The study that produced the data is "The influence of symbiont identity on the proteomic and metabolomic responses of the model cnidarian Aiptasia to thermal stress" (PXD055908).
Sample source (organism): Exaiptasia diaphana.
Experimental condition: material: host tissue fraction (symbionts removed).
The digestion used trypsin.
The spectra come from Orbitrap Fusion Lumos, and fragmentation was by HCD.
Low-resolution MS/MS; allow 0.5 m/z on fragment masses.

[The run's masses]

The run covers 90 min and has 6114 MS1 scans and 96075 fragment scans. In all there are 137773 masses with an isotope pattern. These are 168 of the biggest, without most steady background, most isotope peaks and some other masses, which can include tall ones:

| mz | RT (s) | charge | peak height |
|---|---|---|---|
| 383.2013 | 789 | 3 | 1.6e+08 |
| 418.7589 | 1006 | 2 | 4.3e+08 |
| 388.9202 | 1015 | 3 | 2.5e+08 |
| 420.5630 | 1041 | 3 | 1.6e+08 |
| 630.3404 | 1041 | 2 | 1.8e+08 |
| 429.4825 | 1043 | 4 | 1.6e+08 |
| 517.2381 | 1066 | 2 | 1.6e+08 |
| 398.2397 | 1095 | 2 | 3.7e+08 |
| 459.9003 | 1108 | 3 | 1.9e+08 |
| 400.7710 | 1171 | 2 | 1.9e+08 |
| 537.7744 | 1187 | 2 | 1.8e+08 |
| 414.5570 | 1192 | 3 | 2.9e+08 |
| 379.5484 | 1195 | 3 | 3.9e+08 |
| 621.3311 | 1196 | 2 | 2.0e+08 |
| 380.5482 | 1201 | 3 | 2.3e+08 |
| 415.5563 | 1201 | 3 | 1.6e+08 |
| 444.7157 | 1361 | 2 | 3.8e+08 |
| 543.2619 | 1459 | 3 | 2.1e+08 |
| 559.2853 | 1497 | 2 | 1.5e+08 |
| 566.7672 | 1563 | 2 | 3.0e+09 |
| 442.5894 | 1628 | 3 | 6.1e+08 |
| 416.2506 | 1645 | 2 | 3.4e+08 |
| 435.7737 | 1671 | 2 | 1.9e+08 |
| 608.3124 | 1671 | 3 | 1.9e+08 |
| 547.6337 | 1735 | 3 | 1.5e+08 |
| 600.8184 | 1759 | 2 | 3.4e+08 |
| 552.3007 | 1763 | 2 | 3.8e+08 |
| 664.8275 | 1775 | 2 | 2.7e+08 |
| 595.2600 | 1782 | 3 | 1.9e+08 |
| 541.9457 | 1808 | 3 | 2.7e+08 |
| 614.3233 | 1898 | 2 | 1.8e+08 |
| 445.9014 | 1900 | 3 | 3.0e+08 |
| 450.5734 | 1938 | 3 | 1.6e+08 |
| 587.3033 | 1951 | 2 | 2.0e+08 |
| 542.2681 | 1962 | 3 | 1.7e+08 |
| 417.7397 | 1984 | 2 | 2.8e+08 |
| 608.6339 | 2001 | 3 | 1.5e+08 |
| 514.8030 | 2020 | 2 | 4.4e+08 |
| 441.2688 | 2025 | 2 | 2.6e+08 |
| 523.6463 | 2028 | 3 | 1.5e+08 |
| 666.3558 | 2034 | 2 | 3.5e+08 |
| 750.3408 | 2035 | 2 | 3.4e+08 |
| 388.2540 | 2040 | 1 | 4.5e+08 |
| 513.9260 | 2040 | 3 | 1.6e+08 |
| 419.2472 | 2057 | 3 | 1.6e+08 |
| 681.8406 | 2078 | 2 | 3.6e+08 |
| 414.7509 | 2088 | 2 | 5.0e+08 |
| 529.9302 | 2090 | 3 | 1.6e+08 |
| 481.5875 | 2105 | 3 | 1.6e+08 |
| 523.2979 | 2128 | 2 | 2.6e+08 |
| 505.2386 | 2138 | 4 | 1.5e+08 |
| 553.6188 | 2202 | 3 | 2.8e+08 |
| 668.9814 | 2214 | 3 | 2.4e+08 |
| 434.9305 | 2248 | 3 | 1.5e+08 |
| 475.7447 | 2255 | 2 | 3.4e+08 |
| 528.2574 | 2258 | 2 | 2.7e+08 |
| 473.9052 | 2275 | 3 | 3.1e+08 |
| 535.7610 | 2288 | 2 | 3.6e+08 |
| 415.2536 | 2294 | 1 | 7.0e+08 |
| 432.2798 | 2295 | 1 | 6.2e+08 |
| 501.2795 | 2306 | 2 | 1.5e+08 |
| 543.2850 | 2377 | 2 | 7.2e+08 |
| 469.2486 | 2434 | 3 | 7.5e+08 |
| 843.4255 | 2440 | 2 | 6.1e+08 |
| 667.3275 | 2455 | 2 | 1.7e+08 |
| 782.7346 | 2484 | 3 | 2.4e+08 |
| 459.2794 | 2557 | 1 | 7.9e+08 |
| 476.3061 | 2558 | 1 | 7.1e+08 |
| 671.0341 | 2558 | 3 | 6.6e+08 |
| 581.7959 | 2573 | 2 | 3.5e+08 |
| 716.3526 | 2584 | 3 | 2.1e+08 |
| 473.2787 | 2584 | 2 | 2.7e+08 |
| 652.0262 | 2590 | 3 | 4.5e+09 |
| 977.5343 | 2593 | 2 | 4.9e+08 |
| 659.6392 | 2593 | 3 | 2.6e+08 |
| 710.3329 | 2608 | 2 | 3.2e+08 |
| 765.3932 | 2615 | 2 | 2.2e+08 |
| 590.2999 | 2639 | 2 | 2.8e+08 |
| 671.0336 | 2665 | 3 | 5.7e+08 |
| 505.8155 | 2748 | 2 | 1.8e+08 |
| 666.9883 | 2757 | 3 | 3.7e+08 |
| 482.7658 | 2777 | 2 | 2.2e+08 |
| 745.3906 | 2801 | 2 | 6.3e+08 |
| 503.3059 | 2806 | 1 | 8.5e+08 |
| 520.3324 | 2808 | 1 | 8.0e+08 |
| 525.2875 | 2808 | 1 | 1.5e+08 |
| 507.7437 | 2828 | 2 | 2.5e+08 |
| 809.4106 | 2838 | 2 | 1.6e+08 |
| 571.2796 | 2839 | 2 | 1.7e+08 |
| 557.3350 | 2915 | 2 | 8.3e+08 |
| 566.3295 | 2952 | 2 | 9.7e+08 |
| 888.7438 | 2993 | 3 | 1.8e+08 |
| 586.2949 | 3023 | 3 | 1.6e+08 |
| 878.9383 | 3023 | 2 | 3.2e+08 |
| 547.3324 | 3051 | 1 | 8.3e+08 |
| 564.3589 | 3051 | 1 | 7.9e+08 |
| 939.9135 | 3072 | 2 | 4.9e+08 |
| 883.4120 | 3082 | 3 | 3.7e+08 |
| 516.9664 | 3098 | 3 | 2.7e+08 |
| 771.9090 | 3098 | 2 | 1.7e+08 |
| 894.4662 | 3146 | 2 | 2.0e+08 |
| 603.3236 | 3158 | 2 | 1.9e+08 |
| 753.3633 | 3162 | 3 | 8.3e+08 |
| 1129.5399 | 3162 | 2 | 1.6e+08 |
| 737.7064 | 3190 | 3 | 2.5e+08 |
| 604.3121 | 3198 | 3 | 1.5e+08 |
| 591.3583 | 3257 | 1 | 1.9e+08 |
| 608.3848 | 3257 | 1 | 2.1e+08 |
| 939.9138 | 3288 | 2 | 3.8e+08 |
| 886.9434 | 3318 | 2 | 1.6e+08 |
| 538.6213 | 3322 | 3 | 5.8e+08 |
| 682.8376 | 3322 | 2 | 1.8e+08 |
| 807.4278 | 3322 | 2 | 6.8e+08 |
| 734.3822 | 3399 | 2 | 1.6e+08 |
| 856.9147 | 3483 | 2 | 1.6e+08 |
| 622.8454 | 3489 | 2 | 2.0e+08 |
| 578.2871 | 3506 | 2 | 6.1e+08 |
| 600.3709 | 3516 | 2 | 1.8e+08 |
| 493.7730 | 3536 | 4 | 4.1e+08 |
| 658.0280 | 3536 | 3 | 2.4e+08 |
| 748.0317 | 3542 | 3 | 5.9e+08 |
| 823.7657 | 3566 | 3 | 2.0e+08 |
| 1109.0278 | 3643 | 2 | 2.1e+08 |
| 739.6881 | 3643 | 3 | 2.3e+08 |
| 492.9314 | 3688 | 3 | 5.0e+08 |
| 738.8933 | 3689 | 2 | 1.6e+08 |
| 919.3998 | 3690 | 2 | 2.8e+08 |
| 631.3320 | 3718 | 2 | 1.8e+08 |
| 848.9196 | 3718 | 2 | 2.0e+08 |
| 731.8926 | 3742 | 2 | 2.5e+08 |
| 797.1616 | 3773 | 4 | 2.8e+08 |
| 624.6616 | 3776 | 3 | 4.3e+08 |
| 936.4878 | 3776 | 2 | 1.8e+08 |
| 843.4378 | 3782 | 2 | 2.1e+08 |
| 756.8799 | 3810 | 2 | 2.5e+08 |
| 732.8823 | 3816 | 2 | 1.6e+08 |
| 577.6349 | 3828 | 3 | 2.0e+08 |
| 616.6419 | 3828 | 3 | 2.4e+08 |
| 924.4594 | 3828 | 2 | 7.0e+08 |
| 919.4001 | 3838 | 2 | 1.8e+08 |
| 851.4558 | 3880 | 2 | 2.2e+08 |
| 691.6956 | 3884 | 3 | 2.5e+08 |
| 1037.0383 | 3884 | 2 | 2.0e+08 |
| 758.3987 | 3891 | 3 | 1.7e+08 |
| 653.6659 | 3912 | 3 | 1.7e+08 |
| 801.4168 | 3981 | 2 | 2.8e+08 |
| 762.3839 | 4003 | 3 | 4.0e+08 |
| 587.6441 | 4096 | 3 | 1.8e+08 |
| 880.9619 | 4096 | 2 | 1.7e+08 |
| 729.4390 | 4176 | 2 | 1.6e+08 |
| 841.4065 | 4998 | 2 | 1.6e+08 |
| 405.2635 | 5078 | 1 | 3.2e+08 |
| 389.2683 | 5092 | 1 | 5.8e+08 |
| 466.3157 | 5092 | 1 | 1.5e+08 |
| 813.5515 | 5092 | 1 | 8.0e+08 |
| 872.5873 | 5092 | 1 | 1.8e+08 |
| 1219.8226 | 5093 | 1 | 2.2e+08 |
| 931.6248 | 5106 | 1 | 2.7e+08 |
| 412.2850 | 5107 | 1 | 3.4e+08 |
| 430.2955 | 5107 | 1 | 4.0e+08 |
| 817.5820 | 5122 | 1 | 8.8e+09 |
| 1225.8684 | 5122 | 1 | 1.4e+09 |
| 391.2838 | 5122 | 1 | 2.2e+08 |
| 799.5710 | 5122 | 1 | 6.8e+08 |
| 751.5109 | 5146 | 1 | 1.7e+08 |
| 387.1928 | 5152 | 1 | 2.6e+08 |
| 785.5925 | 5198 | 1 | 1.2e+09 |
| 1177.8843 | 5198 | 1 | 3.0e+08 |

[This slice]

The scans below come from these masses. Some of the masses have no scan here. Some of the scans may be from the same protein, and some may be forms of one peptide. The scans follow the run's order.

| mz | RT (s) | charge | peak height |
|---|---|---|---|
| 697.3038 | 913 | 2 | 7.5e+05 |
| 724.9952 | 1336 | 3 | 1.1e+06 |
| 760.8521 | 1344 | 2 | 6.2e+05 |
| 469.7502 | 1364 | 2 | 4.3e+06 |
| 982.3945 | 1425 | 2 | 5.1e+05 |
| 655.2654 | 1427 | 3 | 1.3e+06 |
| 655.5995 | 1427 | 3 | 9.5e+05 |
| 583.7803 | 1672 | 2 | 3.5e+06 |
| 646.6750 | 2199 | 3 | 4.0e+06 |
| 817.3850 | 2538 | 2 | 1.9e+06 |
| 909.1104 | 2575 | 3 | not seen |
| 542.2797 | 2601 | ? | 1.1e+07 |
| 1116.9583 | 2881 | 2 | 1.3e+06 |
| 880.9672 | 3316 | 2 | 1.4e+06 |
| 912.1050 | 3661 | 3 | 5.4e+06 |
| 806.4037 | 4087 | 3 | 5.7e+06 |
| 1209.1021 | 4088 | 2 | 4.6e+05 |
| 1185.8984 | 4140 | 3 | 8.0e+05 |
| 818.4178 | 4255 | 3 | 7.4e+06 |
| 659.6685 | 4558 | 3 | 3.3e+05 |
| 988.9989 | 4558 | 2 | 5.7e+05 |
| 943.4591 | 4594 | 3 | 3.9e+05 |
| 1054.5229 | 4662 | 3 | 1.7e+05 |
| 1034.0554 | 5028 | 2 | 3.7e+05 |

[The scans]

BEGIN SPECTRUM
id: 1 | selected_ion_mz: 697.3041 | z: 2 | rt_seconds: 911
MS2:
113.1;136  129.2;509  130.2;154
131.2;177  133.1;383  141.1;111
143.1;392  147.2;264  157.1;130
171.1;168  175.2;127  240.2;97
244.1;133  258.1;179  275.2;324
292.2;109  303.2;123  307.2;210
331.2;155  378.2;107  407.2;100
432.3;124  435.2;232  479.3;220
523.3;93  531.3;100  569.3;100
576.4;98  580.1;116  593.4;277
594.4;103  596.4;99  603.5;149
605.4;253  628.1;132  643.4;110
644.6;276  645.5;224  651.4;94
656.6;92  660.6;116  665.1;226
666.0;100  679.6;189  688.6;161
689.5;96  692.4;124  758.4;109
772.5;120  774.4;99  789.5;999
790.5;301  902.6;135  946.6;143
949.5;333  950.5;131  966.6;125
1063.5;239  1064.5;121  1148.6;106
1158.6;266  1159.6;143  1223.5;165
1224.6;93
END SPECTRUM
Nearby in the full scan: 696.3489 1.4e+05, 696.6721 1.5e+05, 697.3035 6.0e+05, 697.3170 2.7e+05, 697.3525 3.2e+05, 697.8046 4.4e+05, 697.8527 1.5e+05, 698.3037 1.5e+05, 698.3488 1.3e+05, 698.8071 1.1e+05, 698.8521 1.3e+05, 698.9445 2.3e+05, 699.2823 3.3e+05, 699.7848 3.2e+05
Candidate: AVC(cam)NC(cam)PVNTAC(cam)K
Probability correct: 99%
Marked peaks:
y1-H2O+	129.2
a2+	143.1
y1+	147.2
b2+	171.1
a3+	303.2
y2+	307.2
b3+	331.2
y3+	378.2
y4+	479.3
y5-NH3+	576.4
y5+	593.4
y5+ 13C	594.4
b5+	605.4
p-H2O++	688.6
y6+	692.4
y7-NH3+	772.5
y7+	789.5
y7+ 13C	790.5
y8+	949.5
y8+ 13C	950.5
y9+	1063.5
y9+ 13C	1064.5
y10+	1223.5
y10+ 13C	1224.6

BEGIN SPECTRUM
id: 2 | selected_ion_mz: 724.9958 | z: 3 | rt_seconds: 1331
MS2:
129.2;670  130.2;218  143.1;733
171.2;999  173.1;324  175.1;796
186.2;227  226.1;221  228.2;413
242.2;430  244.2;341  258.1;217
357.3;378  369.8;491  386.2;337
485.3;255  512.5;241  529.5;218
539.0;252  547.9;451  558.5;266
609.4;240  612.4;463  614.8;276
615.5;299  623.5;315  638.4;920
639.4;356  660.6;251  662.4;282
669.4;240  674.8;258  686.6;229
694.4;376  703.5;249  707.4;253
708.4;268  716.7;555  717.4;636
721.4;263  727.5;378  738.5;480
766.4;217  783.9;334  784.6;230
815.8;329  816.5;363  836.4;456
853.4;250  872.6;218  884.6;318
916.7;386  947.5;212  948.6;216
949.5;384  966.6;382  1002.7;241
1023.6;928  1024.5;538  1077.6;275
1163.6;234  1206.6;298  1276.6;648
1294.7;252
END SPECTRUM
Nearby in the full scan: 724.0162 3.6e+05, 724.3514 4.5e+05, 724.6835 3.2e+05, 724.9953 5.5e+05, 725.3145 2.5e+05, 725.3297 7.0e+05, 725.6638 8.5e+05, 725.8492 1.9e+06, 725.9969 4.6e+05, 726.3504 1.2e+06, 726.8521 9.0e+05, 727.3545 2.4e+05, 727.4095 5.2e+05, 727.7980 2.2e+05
Candidate: VAATSINEC(cam)GM(ox)PC(cam)KPGSYSK
Probability correct: 90%
Marked peaks:
y1-H2O+	129.2
a2+	143.1
b2+	171.2
b3+	242.2
y9++	512.5
b12-H2O++	615.5
y6+	638.4
y6+ 13C	639.4
y12++	694.4
y7+	766.4
y14++	815.8
y15++	872.6
y17++	966.6
y9+	1023.6
y9+ 13C	1024.5

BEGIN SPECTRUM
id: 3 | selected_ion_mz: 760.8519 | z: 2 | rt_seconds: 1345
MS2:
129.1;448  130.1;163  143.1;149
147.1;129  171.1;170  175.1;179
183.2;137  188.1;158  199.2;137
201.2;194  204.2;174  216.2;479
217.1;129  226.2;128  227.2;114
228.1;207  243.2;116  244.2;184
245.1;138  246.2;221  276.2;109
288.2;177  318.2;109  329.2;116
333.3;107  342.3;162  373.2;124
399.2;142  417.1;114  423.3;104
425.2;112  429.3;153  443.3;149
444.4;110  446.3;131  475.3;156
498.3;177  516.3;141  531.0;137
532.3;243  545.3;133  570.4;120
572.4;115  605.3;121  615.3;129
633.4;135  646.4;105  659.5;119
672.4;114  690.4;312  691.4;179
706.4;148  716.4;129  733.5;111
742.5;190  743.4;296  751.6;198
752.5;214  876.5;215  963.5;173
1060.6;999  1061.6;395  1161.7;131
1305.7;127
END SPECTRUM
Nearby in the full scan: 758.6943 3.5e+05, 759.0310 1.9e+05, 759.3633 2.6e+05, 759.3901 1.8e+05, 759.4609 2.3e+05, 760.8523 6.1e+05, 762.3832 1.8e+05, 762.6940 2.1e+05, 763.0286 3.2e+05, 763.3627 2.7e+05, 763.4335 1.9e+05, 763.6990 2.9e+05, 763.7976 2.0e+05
Candidate: NTGSTPSWGTGPSGSK
Probability correct: 99%
Marked peaks:
y1-H2O+	129.1
y1+	147.1
a2+	188.1
b2-NH3+	199.2
b2+	216.2
b4-H2O+	342.3
b5-H2O+	443.3
y5+	475.3
y11++	531.0
y6+	532.3
y7+	633.4
y8-H2O+	672.4
y8+	690.4
y8+ 13C	691.4
y9+	876.5
y10+	963.5
y11+	1060.6
y11+ 13C	1061.6
y12+	1161.7
y14+	1305.7

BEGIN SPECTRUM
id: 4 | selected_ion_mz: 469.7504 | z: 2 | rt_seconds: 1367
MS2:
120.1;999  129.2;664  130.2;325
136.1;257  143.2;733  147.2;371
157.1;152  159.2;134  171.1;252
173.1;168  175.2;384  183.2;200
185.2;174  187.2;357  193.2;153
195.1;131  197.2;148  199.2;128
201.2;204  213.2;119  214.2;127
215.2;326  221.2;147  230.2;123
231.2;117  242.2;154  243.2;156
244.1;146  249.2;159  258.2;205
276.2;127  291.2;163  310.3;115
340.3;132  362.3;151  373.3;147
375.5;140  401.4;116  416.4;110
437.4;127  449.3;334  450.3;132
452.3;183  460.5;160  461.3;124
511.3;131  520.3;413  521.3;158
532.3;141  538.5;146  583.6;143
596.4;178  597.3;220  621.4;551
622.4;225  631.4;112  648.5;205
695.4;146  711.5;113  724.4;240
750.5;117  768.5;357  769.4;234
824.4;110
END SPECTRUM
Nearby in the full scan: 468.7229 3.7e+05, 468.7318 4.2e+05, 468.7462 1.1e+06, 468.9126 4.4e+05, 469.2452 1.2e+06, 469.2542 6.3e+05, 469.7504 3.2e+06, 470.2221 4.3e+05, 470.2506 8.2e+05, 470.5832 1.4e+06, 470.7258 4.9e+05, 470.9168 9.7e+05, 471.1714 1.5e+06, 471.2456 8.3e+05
Candidate: GLFTASAGSK
Probability correct: 99%
Marked peaks:
imm(F)	120.1
y1-H2O+	129.2
a2+	143.2
y1+	147.2
b2+	171.1
y3+	291.2
y4+	362.3
y5+	449.3
y5+ 13C	450.3
y6+	520.3
y6+ 13C	521.3
y7+	621.4
y7+ 13C	622.4
b7+	648.5
y8-H2O+	750.5
y8+	768.5

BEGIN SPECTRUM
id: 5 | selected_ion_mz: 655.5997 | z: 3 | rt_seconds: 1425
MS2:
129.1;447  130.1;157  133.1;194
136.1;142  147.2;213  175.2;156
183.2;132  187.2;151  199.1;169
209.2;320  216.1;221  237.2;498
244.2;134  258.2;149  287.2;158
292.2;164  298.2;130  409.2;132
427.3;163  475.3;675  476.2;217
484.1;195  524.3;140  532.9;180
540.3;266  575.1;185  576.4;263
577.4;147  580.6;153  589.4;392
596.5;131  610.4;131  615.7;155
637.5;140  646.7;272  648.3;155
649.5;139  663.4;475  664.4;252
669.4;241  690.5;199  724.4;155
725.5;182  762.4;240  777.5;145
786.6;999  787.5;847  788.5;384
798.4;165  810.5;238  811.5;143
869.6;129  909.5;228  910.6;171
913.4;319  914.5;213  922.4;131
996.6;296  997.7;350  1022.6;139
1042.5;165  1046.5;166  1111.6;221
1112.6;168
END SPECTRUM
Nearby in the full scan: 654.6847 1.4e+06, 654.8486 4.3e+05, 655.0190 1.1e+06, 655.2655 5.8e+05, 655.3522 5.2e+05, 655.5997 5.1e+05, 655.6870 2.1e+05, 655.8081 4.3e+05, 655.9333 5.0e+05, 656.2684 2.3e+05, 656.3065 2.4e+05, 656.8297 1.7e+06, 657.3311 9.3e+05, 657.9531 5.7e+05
Candidate: HC(cam)EIEEDEC(cam)VSTPC(cam)AK as its M+1 isotope
Probability correct: 99%
Marked peaks:
y1-H2O+	129.1
y1+	147.2
b2+	298.2
b3-H2O+	409.2
b3+	427.3
y4+	475.3
y4+ 13C	476.2
b4+	540.3
y5+	576.4
y11++	648.3
y6+	663.4
y6+ 13C	664.4
b5+	669.4
y7+	762.4
b6+	798.4
b15++	909.5
b7+	913.4
b7+ 13C	914.5
y8+	922.4
b8+	1042.5

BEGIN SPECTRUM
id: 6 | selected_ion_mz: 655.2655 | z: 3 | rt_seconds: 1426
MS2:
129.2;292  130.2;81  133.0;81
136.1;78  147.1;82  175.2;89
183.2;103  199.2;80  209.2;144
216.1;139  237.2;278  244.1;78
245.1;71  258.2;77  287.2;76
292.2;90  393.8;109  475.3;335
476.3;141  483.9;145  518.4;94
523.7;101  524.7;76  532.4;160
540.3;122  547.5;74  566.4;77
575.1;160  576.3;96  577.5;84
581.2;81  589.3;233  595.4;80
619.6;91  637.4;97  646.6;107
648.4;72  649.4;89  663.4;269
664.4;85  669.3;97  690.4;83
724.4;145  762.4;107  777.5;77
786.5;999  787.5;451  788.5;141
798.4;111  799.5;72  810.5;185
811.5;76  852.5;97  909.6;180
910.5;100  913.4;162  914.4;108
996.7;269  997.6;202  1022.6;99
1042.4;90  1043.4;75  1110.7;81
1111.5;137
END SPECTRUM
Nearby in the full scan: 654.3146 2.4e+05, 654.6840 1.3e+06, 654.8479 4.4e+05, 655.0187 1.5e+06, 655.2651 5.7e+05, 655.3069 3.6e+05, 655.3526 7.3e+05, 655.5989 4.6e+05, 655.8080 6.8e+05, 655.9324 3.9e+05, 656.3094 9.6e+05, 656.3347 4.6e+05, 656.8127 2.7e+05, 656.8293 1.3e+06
Candidate: HC(cam)EIEEDEC(cam)VSTPC(cam)AK
Probability correct: 99%
Marked peaks:
y1-H2O+	129.2
y1+	147.1
y4+	475.3
y4+ 13C	476.3
b4+	540.3
y11++	648.4
p-H2O+++	649.4
y6+	663.4
y6+ 13C	664.4
b5+	669.3
y7+	762.4
b6+	798.4
b6+ 13C	799.5
b15++	909.6
b7+	913.4
b7+ 13C	914.4
b8+	1042.4
b8+ 13C	1043.4

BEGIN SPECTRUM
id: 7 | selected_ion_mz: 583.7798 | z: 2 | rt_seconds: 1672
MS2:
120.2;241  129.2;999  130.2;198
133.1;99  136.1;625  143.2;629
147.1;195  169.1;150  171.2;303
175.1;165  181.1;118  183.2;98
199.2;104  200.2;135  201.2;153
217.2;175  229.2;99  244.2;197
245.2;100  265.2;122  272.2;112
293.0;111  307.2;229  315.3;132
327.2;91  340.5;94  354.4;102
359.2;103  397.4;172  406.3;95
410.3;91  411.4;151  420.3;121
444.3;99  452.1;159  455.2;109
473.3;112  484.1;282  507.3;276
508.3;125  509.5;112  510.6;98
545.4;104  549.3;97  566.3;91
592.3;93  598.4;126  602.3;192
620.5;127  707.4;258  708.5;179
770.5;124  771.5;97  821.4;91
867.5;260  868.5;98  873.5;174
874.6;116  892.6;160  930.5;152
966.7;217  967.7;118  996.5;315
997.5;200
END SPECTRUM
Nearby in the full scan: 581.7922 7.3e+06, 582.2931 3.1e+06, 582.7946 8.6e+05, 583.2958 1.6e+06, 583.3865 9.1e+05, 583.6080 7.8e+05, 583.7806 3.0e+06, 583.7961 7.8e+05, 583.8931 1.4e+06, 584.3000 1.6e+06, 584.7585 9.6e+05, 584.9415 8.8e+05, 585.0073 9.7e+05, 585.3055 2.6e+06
Candidate: AVEC(cam)SLSLC(cam)K
Probability correct: 99%
Marked peaks:
y1-H2O+	129.2
a2+	143.2
y1+	147.1
b2+	171.2
a3+	272.2
y2+	307.2
y6++	354.4
y3+	420.3
y4+	507.3
y4+ 13C	508.3
y5-H2O+	602.3
y5+	620.5
y6+	707.4
y7+	867.5
y7+ 13C	868.5
y8+	996.5
y8+ 13C	997.5

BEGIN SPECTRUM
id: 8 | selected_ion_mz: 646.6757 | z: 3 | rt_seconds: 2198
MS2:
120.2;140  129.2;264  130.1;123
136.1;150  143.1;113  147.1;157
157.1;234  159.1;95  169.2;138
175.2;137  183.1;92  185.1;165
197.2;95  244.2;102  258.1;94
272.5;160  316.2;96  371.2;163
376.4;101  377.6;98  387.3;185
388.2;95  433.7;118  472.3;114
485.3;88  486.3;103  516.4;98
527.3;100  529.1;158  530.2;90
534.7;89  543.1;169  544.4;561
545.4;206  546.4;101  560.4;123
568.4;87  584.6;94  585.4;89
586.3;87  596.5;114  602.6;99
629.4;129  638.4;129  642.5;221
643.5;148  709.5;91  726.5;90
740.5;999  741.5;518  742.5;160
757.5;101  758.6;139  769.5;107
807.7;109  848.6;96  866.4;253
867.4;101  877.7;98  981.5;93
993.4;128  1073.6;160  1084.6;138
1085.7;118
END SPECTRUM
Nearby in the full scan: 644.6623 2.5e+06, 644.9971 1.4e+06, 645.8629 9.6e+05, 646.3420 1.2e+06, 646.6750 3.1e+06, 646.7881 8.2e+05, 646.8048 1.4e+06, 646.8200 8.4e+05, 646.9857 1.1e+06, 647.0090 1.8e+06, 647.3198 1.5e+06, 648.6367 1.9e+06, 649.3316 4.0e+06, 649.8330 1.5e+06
Candidate: IPC(cam)KPISC(cam)GALPVPTNGR as its M+1 isotope
Probability correct: 99%
Marked peaks:
y1+	175.2
a2+	183.1
b3+	371.2
y5-NH3+	527.3
b10++	543.1
y5+	544.4
y5+ 13C	545.4
a5+	568.4
b5+	596.5
b6+	709.5
y7+	740.5
y7+ 13C	741.5
y10+	981.5
b10+	1084.6
b10+ 13C	1085.7

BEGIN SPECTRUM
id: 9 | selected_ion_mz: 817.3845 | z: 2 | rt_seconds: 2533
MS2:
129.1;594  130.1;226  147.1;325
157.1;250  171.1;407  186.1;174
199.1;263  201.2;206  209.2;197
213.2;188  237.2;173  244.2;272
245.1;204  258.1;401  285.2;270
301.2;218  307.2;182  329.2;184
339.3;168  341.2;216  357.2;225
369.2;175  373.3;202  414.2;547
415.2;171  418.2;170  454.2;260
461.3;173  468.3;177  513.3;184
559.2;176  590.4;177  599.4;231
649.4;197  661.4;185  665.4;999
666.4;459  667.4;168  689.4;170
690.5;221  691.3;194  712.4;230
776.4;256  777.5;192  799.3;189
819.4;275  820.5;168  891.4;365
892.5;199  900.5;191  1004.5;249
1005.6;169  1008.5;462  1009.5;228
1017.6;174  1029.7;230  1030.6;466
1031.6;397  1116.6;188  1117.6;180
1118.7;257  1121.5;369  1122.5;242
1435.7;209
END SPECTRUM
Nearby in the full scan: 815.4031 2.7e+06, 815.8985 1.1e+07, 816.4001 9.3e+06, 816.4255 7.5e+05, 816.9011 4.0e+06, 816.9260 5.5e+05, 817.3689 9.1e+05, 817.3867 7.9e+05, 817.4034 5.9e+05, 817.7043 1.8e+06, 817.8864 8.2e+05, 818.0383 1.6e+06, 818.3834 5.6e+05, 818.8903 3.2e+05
Candidate: GVQEVLGNGDPNFC(cam)K
Probability correct: 99%
Marked peaks:
a2+	129.1
y1+	147.1
b2+	157.1
b3+	285.2
y2+	307.2
b4+	414.2
b4+ 13C	415.2
y3+	454.2
b5+	513.3
y5+	665.4
y5+ 13C	666.4
y9+	1008.5
y9+ 13C	1009.5
y10+	1121.5
y10+ 13C	1122.5

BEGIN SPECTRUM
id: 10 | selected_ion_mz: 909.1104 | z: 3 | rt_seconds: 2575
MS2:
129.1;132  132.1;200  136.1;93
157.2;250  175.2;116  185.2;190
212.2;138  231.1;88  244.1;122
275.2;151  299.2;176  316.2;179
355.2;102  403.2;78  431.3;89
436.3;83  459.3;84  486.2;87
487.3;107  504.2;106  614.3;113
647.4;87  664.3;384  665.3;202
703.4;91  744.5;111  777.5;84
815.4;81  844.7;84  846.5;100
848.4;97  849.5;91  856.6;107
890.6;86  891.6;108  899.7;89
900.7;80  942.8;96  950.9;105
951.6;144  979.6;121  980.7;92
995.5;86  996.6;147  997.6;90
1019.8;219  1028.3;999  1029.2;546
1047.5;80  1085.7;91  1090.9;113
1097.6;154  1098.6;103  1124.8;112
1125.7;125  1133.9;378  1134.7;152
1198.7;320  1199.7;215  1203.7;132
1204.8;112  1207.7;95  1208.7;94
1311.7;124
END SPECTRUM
Candidate: AINC(cam)PNPGPLANGHITTSSSTFGPGTR as its M+1 isotope
Probability correct: 90%
Other contenders: AINC(cam)PNPGPLAN(deam)GHITTSSSTFGPGTR [5%]
Marked peaks for the leading candidate:
a2+ or y1-H2O+	157.2
y1+	175.2
b2+	185.2
b3+	299.2
a4+	431.3
b4+	459.3
y5+	487.3
b18-H2O++	899.7
y19++	950.9
y20++	979.6
b20++	995.5
y10+	996.6
y10+ 13C	997.6
y21++	1028.3
y11+	1097.6
y11+ 13C	1098.6
y23-H2O++	1124.8
y23++	1133.9
y12+	1198.7
y12+ 13C	1199.7
y13+	1311.7

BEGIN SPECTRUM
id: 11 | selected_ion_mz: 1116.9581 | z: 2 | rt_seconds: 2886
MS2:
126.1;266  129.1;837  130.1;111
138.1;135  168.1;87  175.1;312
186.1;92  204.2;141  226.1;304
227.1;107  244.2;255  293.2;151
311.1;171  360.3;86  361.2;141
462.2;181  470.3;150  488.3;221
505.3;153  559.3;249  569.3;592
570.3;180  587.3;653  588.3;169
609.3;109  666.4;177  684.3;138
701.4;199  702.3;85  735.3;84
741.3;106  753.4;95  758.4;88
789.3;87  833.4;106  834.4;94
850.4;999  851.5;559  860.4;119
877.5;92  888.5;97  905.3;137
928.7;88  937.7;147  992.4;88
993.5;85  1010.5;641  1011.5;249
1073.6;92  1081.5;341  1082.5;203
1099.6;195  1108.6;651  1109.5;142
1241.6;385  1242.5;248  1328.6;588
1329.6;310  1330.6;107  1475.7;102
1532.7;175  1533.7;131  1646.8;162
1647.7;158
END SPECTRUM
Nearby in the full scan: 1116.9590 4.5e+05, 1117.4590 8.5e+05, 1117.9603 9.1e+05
Candidate: C(pyrocam)TDKVNGFSC(cam)AC(cam)PSGFTGER
Probability correct: 75%
Other contenders: something unlisted [25%]
Marked peaks:
y1+	175.1
b3+	360.3
y3+	361.2
y4+	462.2
b4-H2O+	470.3
b4+	488.3
a5+	559.3
b5-H2O+	569.3
b5+	587.3
b5+ 13C	588.3
y5+	609.3
y6+	666.4
b6-NH3+	684.3
b6+	701.4
b6+ 13C	702.3
y7-H2O+	735.3
b7-NH3+	741.3
y7+	753.4
b7+	758.4
y8-NH3+	833.4
y8+	850.4
y8+ 13C	851.5
a8+	877.5
b8-NH3+	888.5
y17++	937.7
b9+	992.4
y9+	1010.5
y9+ 13C	1011.5
y10+	1081.5
y10+ 13C	1082.5
y11+	1241.6
y11+ 13C	1242.5
y12+	1328.6
y12+ 13C	1329.6
y13+	1475.7
y14+	1532.7
y14+ 13C	1533.7
y15+	1646.8
y15+ 13C	1647.7

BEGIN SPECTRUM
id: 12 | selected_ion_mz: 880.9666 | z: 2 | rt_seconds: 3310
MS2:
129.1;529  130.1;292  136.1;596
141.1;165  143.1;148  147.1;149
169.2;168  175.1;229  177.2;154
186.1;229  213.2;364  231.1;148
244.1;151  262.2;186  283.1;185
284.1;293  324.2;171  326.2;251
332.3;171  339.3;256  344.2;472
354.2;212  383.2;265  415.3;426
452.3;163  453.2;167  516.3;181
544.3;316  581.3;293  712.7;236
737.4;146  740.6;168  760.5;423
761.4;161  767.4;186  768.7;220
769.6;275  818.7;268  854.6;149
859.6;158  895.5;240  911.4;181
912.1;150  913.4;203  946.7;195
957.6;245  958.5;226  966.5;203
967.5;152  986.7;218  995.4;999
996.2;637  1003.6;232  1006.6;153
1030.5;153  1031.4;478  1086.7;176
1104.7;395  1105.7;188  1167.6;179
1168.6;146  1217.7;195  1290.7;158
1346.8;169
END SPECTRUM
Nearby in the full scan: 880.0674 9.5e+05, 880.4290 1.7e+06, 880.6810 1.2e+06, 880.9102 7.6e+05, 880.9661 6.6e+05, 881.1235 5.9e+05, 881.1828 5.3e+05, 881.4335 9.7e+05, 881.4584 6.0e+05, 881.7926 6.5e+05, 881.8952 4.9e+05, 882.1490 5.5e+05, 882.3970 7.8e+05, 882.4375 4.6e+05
Candidate: (ac)-STLAEITAQETELKGK
Probability correct: 99%
Marked peaks:
y1-H2O+	129.1
y1+	147.1
y2-H2O+	186.1
b2-H2O+	213.2
b2+	231.1
b3-H2O+	326.2
y3+	332.3
b3+	344.2
b4+	415.3
a5+	516.3
b5+	544.3
b9+	957.6
y9+	1003.6
y10+	1104.7
y10+ 13C	1105.7
y11+	1217.7
y12+	1346.8

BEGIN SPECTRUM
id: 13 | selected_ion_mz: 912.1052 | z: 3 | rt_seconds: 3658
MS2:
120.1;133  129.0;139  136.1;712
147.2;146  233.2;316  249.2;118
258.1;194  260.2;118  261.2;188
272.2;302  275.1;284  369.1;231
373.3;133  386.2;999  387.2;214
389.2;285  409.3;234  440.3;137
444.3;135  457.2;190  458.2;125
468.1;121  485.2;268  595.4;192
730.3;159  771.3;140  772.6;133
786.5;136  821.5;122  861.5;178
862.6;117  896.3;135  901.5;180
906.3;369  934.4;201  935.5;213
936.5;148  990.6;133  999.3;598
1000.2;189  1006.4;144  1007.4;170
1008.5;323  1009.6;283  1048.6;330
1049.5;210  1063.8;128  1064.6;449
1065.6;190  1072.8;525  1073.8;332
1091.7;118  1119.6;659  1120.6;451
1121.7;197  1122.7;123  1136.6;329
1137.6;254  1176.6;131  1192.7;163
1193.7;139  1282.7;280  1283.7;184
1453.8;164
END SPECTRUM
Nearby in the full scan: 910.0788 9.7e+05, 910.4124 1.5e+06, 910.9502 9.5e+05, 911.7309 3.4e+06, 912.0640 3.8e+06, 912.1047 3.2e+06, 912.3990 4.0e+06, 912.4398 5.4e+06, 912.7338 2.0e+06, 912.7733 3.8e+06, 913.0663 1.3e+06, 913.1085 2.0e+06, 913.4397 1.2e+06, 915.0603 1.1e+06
Candidate: IYIHEDYNAYPYQYDNDIALIK
Probability correct: 99%
Marked peaks:
imm(Y)	136.1
y1+	147.2
a2+	249.2
y2+	260.2
y3+	373.3
b6++	386.2
y4+	444.3
b7++	468.1
b6+	771.3
y7+	786.5
y8+	901.5
p-H2O+++	906.3
b7+	934.4
b8+	1048.6
b8+ 13C	1049.5
y9+	1064.6
y9+ 13C	1065.6
b9+	1119.6
b9+ 13C	1120.6
y10+	1192.7
y10+ 13C	1193.7
b10+	1282.7
b10+ 13C	1283.7

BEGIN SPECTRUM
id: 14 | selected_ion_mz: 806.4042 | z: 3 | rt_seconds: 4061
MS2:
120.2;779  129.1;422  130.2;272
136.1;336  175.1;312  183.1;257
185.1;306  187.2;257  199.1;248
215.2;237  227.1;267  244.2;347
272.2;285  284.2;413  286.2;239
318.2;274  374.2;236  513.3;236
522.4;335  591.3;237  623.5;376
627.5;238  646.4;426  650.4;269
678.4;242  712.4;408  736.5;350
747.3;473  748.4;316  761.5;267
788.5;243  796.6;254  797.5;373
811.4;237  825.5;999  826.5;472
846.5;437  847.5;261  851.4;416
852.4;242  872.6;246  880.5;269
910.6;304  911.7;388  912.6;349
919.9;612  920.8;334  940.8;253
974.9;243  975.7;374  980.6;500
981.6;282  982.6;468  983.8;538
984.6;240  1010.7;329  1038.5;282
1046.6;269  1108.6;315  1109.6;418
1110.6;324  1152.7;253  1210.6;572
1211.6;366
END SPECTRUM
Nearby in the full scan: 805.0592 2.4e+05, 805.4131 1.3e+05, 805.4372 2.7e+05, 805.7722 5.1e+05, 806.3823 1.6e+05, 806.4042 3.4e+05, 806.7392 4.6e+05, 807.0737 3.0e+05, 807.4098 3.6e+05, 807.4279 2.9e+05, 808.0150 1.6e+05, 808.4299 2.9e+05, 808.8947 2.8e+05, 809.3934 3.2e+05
Candidate: M(ox)LHLSNIPEGVTEEDLTSLFR
Probability correct: 98%
Marked peaks:
imm(F)	120.2
y1+	175.1
y4+	522.4
y5+	623.5
b6+	712.4
y6+	736.5
b7+	825.5
b7+ 13C	826.5
y7+	851.4
y7+ 13C	852.4
y16++	910.6
y8+	980.6
y8+ 13C	981.6
y18++	1010.7
b10+	1108.6
y9+	1109.6
y9+ 13C	1110.6
y10+	1210.6
y10+ 13C	1211.6

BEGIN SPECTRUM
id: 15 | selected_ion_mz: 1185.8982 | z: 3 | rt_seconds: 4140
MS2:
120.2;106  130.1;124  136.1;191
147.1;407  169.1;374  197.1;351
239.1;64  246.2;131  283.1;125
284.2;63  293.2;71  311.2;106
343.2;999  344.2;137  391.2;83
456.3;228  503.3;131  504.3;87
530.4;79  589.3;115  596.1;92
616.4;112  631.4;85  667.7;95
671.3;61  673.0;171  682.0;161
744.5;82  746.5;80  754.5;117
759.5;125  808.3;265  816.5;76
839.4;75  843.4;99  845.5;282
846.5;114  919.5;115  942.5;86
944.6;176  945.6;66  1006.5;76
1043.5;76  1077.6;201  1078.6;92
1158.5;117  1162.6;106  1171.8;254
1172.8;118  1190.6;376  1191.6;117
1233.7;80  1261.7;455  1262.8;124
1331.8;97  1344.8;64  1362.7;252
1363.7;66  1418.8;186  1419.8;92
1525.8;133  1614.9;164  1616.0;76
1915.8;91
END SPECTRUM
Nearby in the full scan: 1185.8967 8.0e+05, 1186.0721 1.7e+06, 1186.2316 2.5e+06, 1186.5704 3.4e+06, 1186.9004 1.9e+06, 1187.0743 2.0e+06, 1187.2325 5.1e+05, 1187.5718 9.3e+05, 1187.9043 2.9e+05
Candidate: FYSDSKDVTDGFEASYEPVSC(cam)GGLVTQLGSVIK
Probability correct: 98%
Marked peaks:
imm(F)	120.2
y1-NH3+	130.1
imm(Y)	136.1
y1+	147.1
a2+	283.1
b2-H2O+	293.2
b2+	311.2
y5+	503.3
y6+	616.4
b12++	682.0
y7+	744.5
b13++	746.5
y15++	759.5
y16++	808.3
b15-H2O++	816.5
b7+	843.4
y8+	845.5
y8+ 13C	846.5
b8+	942.5
y9+	944.6
y9+ 13C	945.6
b9+	1043.5
b10+	1158.5
y12+	1171.8
y12+ 13C	1172.8
y23-H2O++	1190.6
y13+	1331.8
b12-H2O+	1344.8
b12+	1362.7
b12+ 13C	1363.7
y14+	1418.8
y14+ 13C	1419.8
y16+	1614.9
y16+ 13C	1616.0

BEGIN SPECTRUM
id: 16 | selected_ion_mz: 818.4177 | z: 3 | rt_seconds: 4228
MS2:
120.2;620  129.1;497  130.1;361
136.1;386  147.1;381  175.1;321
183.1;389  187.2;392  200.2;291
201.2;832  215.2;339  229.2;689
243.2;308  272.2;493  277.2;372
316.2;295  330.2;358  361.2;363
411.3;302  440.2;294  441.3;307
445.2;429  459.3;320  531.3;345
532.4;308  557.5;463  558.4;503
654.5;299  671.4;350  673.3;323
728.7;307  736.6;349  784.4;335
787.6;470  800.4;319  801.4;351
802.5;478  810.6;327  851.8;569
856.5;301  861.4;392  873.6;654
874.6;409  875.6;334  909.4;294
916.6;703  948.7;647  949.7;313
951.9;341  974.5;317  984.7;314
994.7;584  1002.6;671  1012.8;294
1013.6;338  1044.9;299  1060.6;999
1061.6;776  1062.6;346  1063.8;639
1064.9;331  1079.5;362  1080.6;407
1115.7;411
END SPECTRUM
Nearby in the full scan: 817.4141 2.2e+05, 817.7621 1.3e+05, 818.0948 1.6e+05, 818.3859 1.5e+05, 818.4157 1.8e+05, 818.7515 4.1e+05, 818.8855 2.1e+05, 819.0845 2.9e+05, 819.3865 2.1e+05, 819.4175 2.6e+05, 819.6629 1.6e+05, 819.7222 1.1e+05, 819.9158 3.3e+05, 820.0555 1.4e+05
Candidate: LDVTEFLYFQHPEYNPVTLK
Probability correct: 99%
Marked peaks:
imm(F)	120.2
imm(Y)	136.1
y1+	147.1
a2+	201.2
b2+	229.2
y3+	361.2
y5+	557.5
b5+	558.4
y6-NH3+ or y11-H2O++	654.5
y6+	671.4
b13++	810.6
y15++	948.7
y16++	1012.8
y9+	1060.6
y9+ 13C	1061.6
y17++	1063.8

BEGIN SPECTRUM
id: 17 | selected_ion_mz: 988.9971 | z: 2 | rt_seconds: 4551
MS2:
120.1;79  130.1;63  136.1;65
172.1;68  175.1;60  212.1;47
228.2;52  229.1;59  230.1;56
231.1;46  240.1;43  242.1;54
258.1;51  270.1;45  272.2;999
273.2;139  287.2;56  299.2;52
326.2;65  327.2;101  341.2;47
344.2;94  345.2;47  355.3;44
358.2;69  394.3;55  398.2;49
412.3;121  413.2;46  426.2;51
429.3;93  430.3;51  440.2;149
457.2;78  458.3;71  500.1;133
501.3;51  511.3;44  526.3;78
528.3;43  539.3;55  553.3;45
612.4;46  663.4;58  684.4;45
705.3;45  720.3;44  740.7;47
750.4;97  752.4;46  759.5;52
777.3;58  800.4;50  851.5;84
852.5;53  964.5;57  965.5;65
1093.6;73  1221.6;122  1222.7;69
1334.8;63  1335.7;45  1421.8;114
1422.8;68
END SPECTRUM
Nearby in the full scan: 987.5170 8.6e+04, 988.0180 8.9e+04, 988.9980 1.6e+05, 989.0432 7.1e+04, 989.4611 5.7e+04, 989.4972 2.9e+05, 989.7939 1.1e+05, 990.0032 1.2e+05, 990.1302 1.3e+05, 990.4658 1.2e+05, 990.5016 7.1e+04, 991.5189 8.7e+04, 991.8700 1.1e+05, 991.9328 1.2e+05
Candidate: NGDGIVSIQELTSYLDPR
Probability correct: 99%
Marked peaks:
imm(Y)	136.1
b2+	172.1
y1+	175.1
b3-NH3+	270.1
y2+	272.2
b3+	287.2
b4-H2O+	326.2
b4-NH3+	327.2
b4+	344.2
a5+	429.3
b5-NH3+	440.2
b5+	457.2
a6+	528.3
b6-NH3+	539.3
y5+	663.4
y6+	750.4
y7+	851.5
y7+ 13C	852.5
y8+	964.5
y9+	1093.6
y10+	1221.6
y10+ 13C	1222.7
y11+	1334.8
y11+ 13C	1335.7
y12+	1421.8
y12+ 13C	1422.8

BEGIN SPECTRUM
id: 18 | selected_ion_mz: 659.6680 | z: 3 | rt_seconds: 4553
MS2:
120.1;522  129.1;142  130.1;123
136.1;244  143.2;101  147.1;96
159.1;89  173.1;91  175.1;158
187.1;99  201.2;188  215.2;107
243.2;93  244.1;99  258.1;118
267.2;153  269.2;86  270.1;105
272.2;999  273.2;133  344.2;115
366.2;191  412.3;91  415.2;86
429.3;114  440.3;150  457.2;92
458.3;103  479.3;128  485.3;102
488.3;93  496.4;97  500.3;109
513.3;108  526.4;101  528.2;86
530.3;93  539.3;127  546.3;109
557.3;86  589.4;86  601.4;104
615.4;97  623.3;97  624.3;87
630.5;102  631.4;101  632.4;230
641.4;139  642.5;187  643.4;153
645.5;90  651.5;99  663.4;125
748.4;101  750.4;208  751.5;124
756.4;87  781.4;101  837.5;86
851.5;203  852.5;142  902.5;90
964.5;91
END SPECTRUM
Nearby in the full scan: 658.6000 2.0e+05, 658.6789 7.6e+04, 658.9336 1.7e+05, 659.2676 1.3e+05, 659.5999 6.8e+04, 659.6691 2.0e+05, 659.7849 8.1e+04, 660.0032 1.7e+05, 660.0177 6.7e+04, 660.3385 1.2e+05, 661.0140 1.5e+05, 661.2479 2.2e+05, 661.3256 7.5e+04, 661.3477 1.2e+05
The same neutral mass as scan 17, at another charge and at about the same time. Recurring here: scan 17's b4+, b5+, y1+, y2+, y5+, y6+, y7+ and y8+.
Candidate: NGDGIVSIQELTSYLDPR
Probability correct: 99%
Marked peaks:
imm(Y)	136.1
y1+	175.1
b3-H2O+	269.2
b3-NH3+	270.1
y2+	272.2
b4+	344.2
b5+	457.2
y4+	500.3
y5+	663.4
y6+	750.4
y6+ 13C	751.5
b8+	756.4
y7+	851.5
y7+ 13C	852.5
y8+	964.5

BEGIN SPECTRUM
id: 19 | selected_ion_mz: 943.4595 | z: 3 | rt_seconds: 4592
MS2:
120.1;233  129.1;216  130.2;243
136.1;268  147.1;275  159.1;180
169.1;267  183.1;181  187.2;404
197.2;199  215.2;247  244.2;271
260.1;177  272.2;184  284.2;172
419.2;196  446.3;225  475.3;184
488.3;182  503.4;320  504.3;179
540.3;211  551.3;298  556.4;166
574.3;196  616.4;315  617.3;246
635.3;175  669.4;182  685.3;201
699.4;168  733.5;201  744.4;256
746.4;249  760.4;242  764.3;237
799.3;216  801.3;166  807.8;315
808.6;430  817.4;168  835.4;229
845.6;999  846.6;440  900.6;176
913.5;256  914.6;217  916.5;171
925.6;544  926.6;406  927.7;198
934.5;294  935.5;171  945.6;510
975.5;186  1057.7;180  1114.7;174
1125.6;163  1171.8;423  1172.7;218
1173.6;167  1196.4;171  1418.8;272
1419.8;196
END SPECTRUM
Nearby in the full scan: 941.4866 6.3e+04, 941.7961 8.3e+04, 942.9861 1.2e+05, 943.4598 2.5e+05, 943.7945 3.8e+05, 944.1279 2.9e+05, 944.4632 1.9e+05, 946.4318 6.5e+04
Relative to scan 15, this peptide measures about 727.32 Da lighter. Recurring here: that scan's y1+, y5+, y6+, y7+, y8+, y12+, y14+ and y16++. Shifted by that mass: scan 15's b8+ to 215.2 (b2+ here), b12+ to 635.3 (b6+ here).
Candidate: DVTDGFEASYEPVSC(cam)GGLVTQLGSVIK
Probability correct: 99%
Marked peaks:
imm(F)	120.1
y1-H2O+	129.1
y1-NH3+	130.2
imm(Y)	136.1
y1+	147.1
a2+	187.2
b2-H2O+	197.2
b2+	215.2
y2+	260.1
y4+	446.3
b5+	488.3
y5+	503.4
y6+	616.4
b6+	635.3
y7+	744.4
b7-H2O+	746.4
b7+	764.3
y16++	807.8
b8-H2O+	817.4
b8+	835.4
y8+	845.6
y8+ 13C	846.6
y10+	1057.7
y11+	1114.7
y12+	1171.8
y12+ 13C	1172.7
b11-H2O+	1196.4
y14+	1418.8
y14+ 13C	1419.8

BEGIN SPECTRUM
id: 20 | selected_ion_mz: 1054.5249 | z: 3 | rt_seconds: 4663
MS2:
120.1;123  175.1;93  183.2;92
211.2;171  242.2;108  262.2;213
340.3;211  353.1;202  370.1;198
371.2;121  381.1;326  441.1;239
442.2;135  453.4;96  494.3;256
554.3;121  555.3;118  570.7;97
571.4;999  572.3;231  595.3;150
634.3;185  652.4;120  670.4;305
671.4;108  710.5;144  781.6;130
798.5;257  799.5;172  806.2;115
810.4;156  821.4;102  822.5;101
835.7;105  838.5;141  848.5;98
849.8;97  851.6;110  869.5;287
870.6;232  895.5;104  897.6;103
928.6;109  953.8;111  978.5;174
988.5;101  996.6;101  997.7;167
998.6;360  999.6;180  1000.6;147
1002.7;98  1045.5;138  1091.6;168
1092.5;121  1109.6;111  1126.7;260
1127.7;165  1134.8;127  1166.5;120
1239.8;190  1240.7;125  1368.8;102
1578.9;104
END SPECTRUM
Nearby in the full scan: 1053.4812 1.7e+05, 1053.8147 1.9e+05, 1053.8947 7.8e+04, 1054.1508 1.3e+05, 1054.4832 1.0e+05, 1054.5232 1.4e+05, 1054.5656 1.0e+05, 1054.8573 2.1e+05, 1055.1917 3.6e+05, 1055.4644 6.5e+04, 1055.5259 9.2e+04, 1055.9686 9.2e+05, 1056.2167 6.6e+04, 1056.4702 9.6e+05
Candidate: (cam)-C(cam)YITGWGTLSSGGDAPLELQEAQVPLVSR
Probability correct: 75%
Other contenders: something unlisted [25%]
Marked peaks:
y1+	175.1
y2+	262.2
a2+	353.1
b2+	381.1
b3+	494.3
y5-NH3+	554.3
y5+	571.4
y5+ 13C	572.3
b4+	595.3
b5-H2O+	634.3
b5+	652.4
y6+	670.4
y6+ 13C	671.4
y7+	798.5
y7+ 13C	799.5
a6+	810.4
b6+	838.5
y8-H2O+	851.6
y8+	869.5
b7+	895.5
b17++	897.6
b8-H2O+	978.5
b8+	996.6
y9+	998.6
y9+ 13C	999.6
b9-H2O+	1091.6
b9-H2O+ 13C	1092.5
b9+ or y10-NH3+	1109.6
y10+	1126.7
y10+ 13C	1127.7
y11+	1239.8
y11+ 13C	1240.7
y12+	1368.8
y14+	1578.9

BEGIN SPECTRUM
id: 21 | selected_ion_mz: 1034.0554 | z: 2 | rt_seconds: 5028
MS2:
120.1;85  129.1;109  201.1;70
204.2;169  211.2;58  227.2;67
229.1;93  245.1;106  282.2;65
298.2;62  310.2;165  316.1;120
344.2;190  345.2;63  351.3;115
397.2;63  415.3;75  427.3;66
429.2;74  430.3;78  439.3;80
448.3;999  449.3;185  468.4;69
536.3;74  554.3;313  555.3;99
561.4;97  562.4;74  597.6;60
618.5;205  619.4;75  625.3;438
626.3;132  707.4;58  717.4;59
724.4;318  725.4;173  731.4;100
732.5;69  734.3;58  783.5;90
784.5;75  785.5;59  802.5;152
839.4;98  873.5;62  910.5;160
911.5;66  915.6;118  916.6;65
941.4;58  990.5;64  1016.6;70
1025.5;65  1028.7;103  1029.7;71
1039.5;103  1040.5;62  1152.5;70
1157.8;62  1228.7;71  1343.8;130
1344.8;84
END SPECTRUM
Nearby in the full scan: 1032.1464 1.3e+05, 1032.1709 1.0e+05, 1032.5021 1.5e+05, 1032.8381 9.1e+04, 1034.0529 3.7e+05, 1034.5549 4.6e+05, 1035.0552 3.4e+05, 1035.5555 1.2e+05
Candidate: (pyro)-QVVEDAVDAEIIALGIPFGK
Probability correct: 99%
Marked peaks:
imm(F)	120.1
y1-H2O+	129.1
y2+	204.2
b2+	211.2
a3+	282.2
b3+	310.2
y3+	351.3
y4-H2O+	430.3
b4+	439.3
y4+	448.3
y4+ 13C	449.3
b5-H2O+	536.3
b5+	554.3
b5+ 13C	555.3
y5+	561.4
y6+	618.5
y6+ 13C	619.4
b6+	625.3
b6+ 13C	626.3
b7-NH3+	707.4
b7+	724.4
b7+ 13C	725.4
y7+	731.4
y8+	802.5
b8+	839.4
b9+	910.5
b9+ 13C	911.5
y9+	915.6
y9+ 13C	916.6
y10+	1028.7
y10+ 13C	1029.7
b10+	1039.5
b10+ 13C	1040.5
b11+	1152.5
y11+	1157.8
y12+	1228.7
y13+	1343.8
y13+ 13C	1344.8

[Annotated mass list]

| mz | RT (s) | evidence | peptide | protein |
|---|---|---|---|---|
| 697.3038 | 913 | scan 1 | AVC(cam)NC(cam)PVNTAC(cam)K | Sushi, von Willebrand factor type A, EGF and pentraxin domain-containing protein 1-like (A0A913XUU5) |
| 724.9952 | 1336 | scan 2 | VAATSINEC(cam)GM(ox)PC(cam)KPGSYSK | Sushi, von Willebrand factor type A, EGF and pentraxin domain-containing protein 1-like (A0A913XUU5) |
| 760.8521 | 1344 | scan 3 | NTGSTPSWGTGPSGSK | Uncharacterized protein (A0A913Y8D5) |
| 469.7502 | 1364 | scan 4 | GLFTASAGSK | Sushi, von Willebrand factor type A, EGF and pentraxin domain-containing protein 1-like (A0A913XUU5) |
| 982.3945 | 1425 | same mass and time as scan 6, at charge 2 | HC(cam)EIEEDEC(cam)VSTPC(cam)AK | Sushi, von Willebrand factor type A, EGF and pentraxin domain-containing protein 1-like (A0A913XUU5) |
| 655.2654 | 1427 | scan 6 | HC(cam)EIEEDEC(cam)VSTPC(cam)AK | Sushi, von Willebrand factor type A, EGF and pentraxin domain-containing protein 1-like (A0A913XUU5) |
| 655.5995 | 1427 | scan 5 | HC(cam)EIEEDEC(cam)VSTPC(cam)AK as its M+1 isotope | Sushi, von Willebrand factor type A, EGF and pentraxin domain-containing protein 1-like (A0A913XUU5) |
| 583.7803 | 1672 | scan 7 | AVEC(cam)SLSLC(cam)K | Sushi, von Willebrand factor type A, EGF and pentraxin domain-containing protein 1-like (A0A913XUU5) |
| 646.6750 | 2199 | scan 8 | IPC(cam)KPISC(cam)GALPVPTNGR as its M+1 isotope | Sushi, von Willebrand factor type A, EGF and pentraxin domain-containing protein 1-like (A0A913XUU5) |
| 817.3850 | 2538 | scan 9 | GVQEVLGNGDPNFC(cam)K | Sushi, von Willebrand factor type A, EGF and pentraxin domain-containing protein 1-like (A0A913XUU5) |
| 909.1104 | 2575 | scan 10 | AINC(cam)PNPGPLANGHITTSSSTFGPGTR as its M+1 isotope | Sushi, von Willebrand factor type A, EGF and pentraxin domain-containing protein 1-like (A0A913XUU5) |
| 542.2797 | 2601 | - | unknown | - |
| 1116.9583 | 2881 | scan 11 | C(pyrocam)TDKVNGFSC(cam)AC(cam)PSGFTGER (uncertain) | Sushi, von Willebrand factor type A, EGF and pentraxin domain-containing protein 1-like (A0A913XUU5), if the peptide is right |
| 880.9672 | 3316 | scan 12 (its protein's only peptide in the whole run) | (ac)-STLAEITAQETELKGK | Calponin-homology (CH) domain-containing protein (A0A913WSB9) (rests on one peptide) |
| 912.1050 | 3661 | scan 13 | IYIHEDYNAYPYQYDNDIALIK | Uncharacterized protein (A0A913Y8D5) |
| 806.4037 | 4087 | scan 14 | M(ox)LHLSNIPEGVTEEDLTSLFR | RRM domain-containing protein (A0A913XWN3) |
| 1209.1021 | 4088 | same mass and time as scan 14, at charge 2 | M(ox)LHLSNIPEGVTEEDLTSLFR | RRM domain-containing protein (A0A913XWN3) |
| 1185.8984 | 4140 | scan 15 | FYSDSKDVTDGFEASYEPVSC(cam)GGLVTQLGSVIK | Sushi, von Willebrand factor type A, EGF and pentraxin domain-containing protein 1-like (A0A913XUU5) |
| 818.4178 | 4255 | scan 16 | LDVTEFLYFQHPEYNPVTLK | EF-hand domain-containing protein (A0A913X0Z2) |
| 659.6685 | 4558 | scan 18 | NGDGIVSIQELTSYLDPR | EF-hand domain-containing protein (A0A913X0Z2) |
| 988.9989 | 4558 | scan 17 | NGDGIVSIQELTSYLDPR | EF-hand domain-containing protein (A0A913X0Z2) |
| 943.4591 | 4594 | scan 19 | DVTDGFEASYEPVSC(cam)GGLVTQLGSVIK | Sushi, von Willebrand factor type A, EGF and pentraxin domain-containing protein 1-like (A0A913XUU5) |
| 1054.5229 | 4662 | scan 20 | (cam)-C(cam)YITGWGTLSSGGDAPLELQEAQVPLVSR (uncertain) | Uncharacterized protein (A0A913Y8D5), if the peptide is right |
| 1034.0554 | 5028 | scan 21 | (pyro)-QVVEDAVDAEIIALGIPFGK | RRM domain-containing protein (A0A913XWN3) |

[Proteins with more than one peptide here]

- Scans 1, 2, 4, 5, 6, 7, 8, 9, 10, 15 and 19: 10 peptides of Sushi, von Willebrand factor type A, EGF and pentraxin domain-containing protein 1-like (A0A913XUU5). These scans cover residues 325-342, 787-801, 947-956, 1007-1026, 1105-1120, 1148-1157, 1584-1595, 1628-1654 and 2248-2280 of its 2391 residues. Scan 11 may belong here too.
- Scans 3 and 13: 2 peptides of Uncharacterized protein (A0A913Y8D5). These scans cover residues 51-66 and 292-313 of its 460 residues. Scan 20 may belong here too.
- Scans 14 and 21: 2 peptides of RRM domain-containing protein (A0A913XWN3). These scans cover residues 52-71 and 447-467 of its 522 residues.
- Scans 16, 17 and 18: 2 peptides of EF-hand domain-containing protein (A0A913X0Z2). These scans cover residues 185-204 and 260-277 of its 329 residues.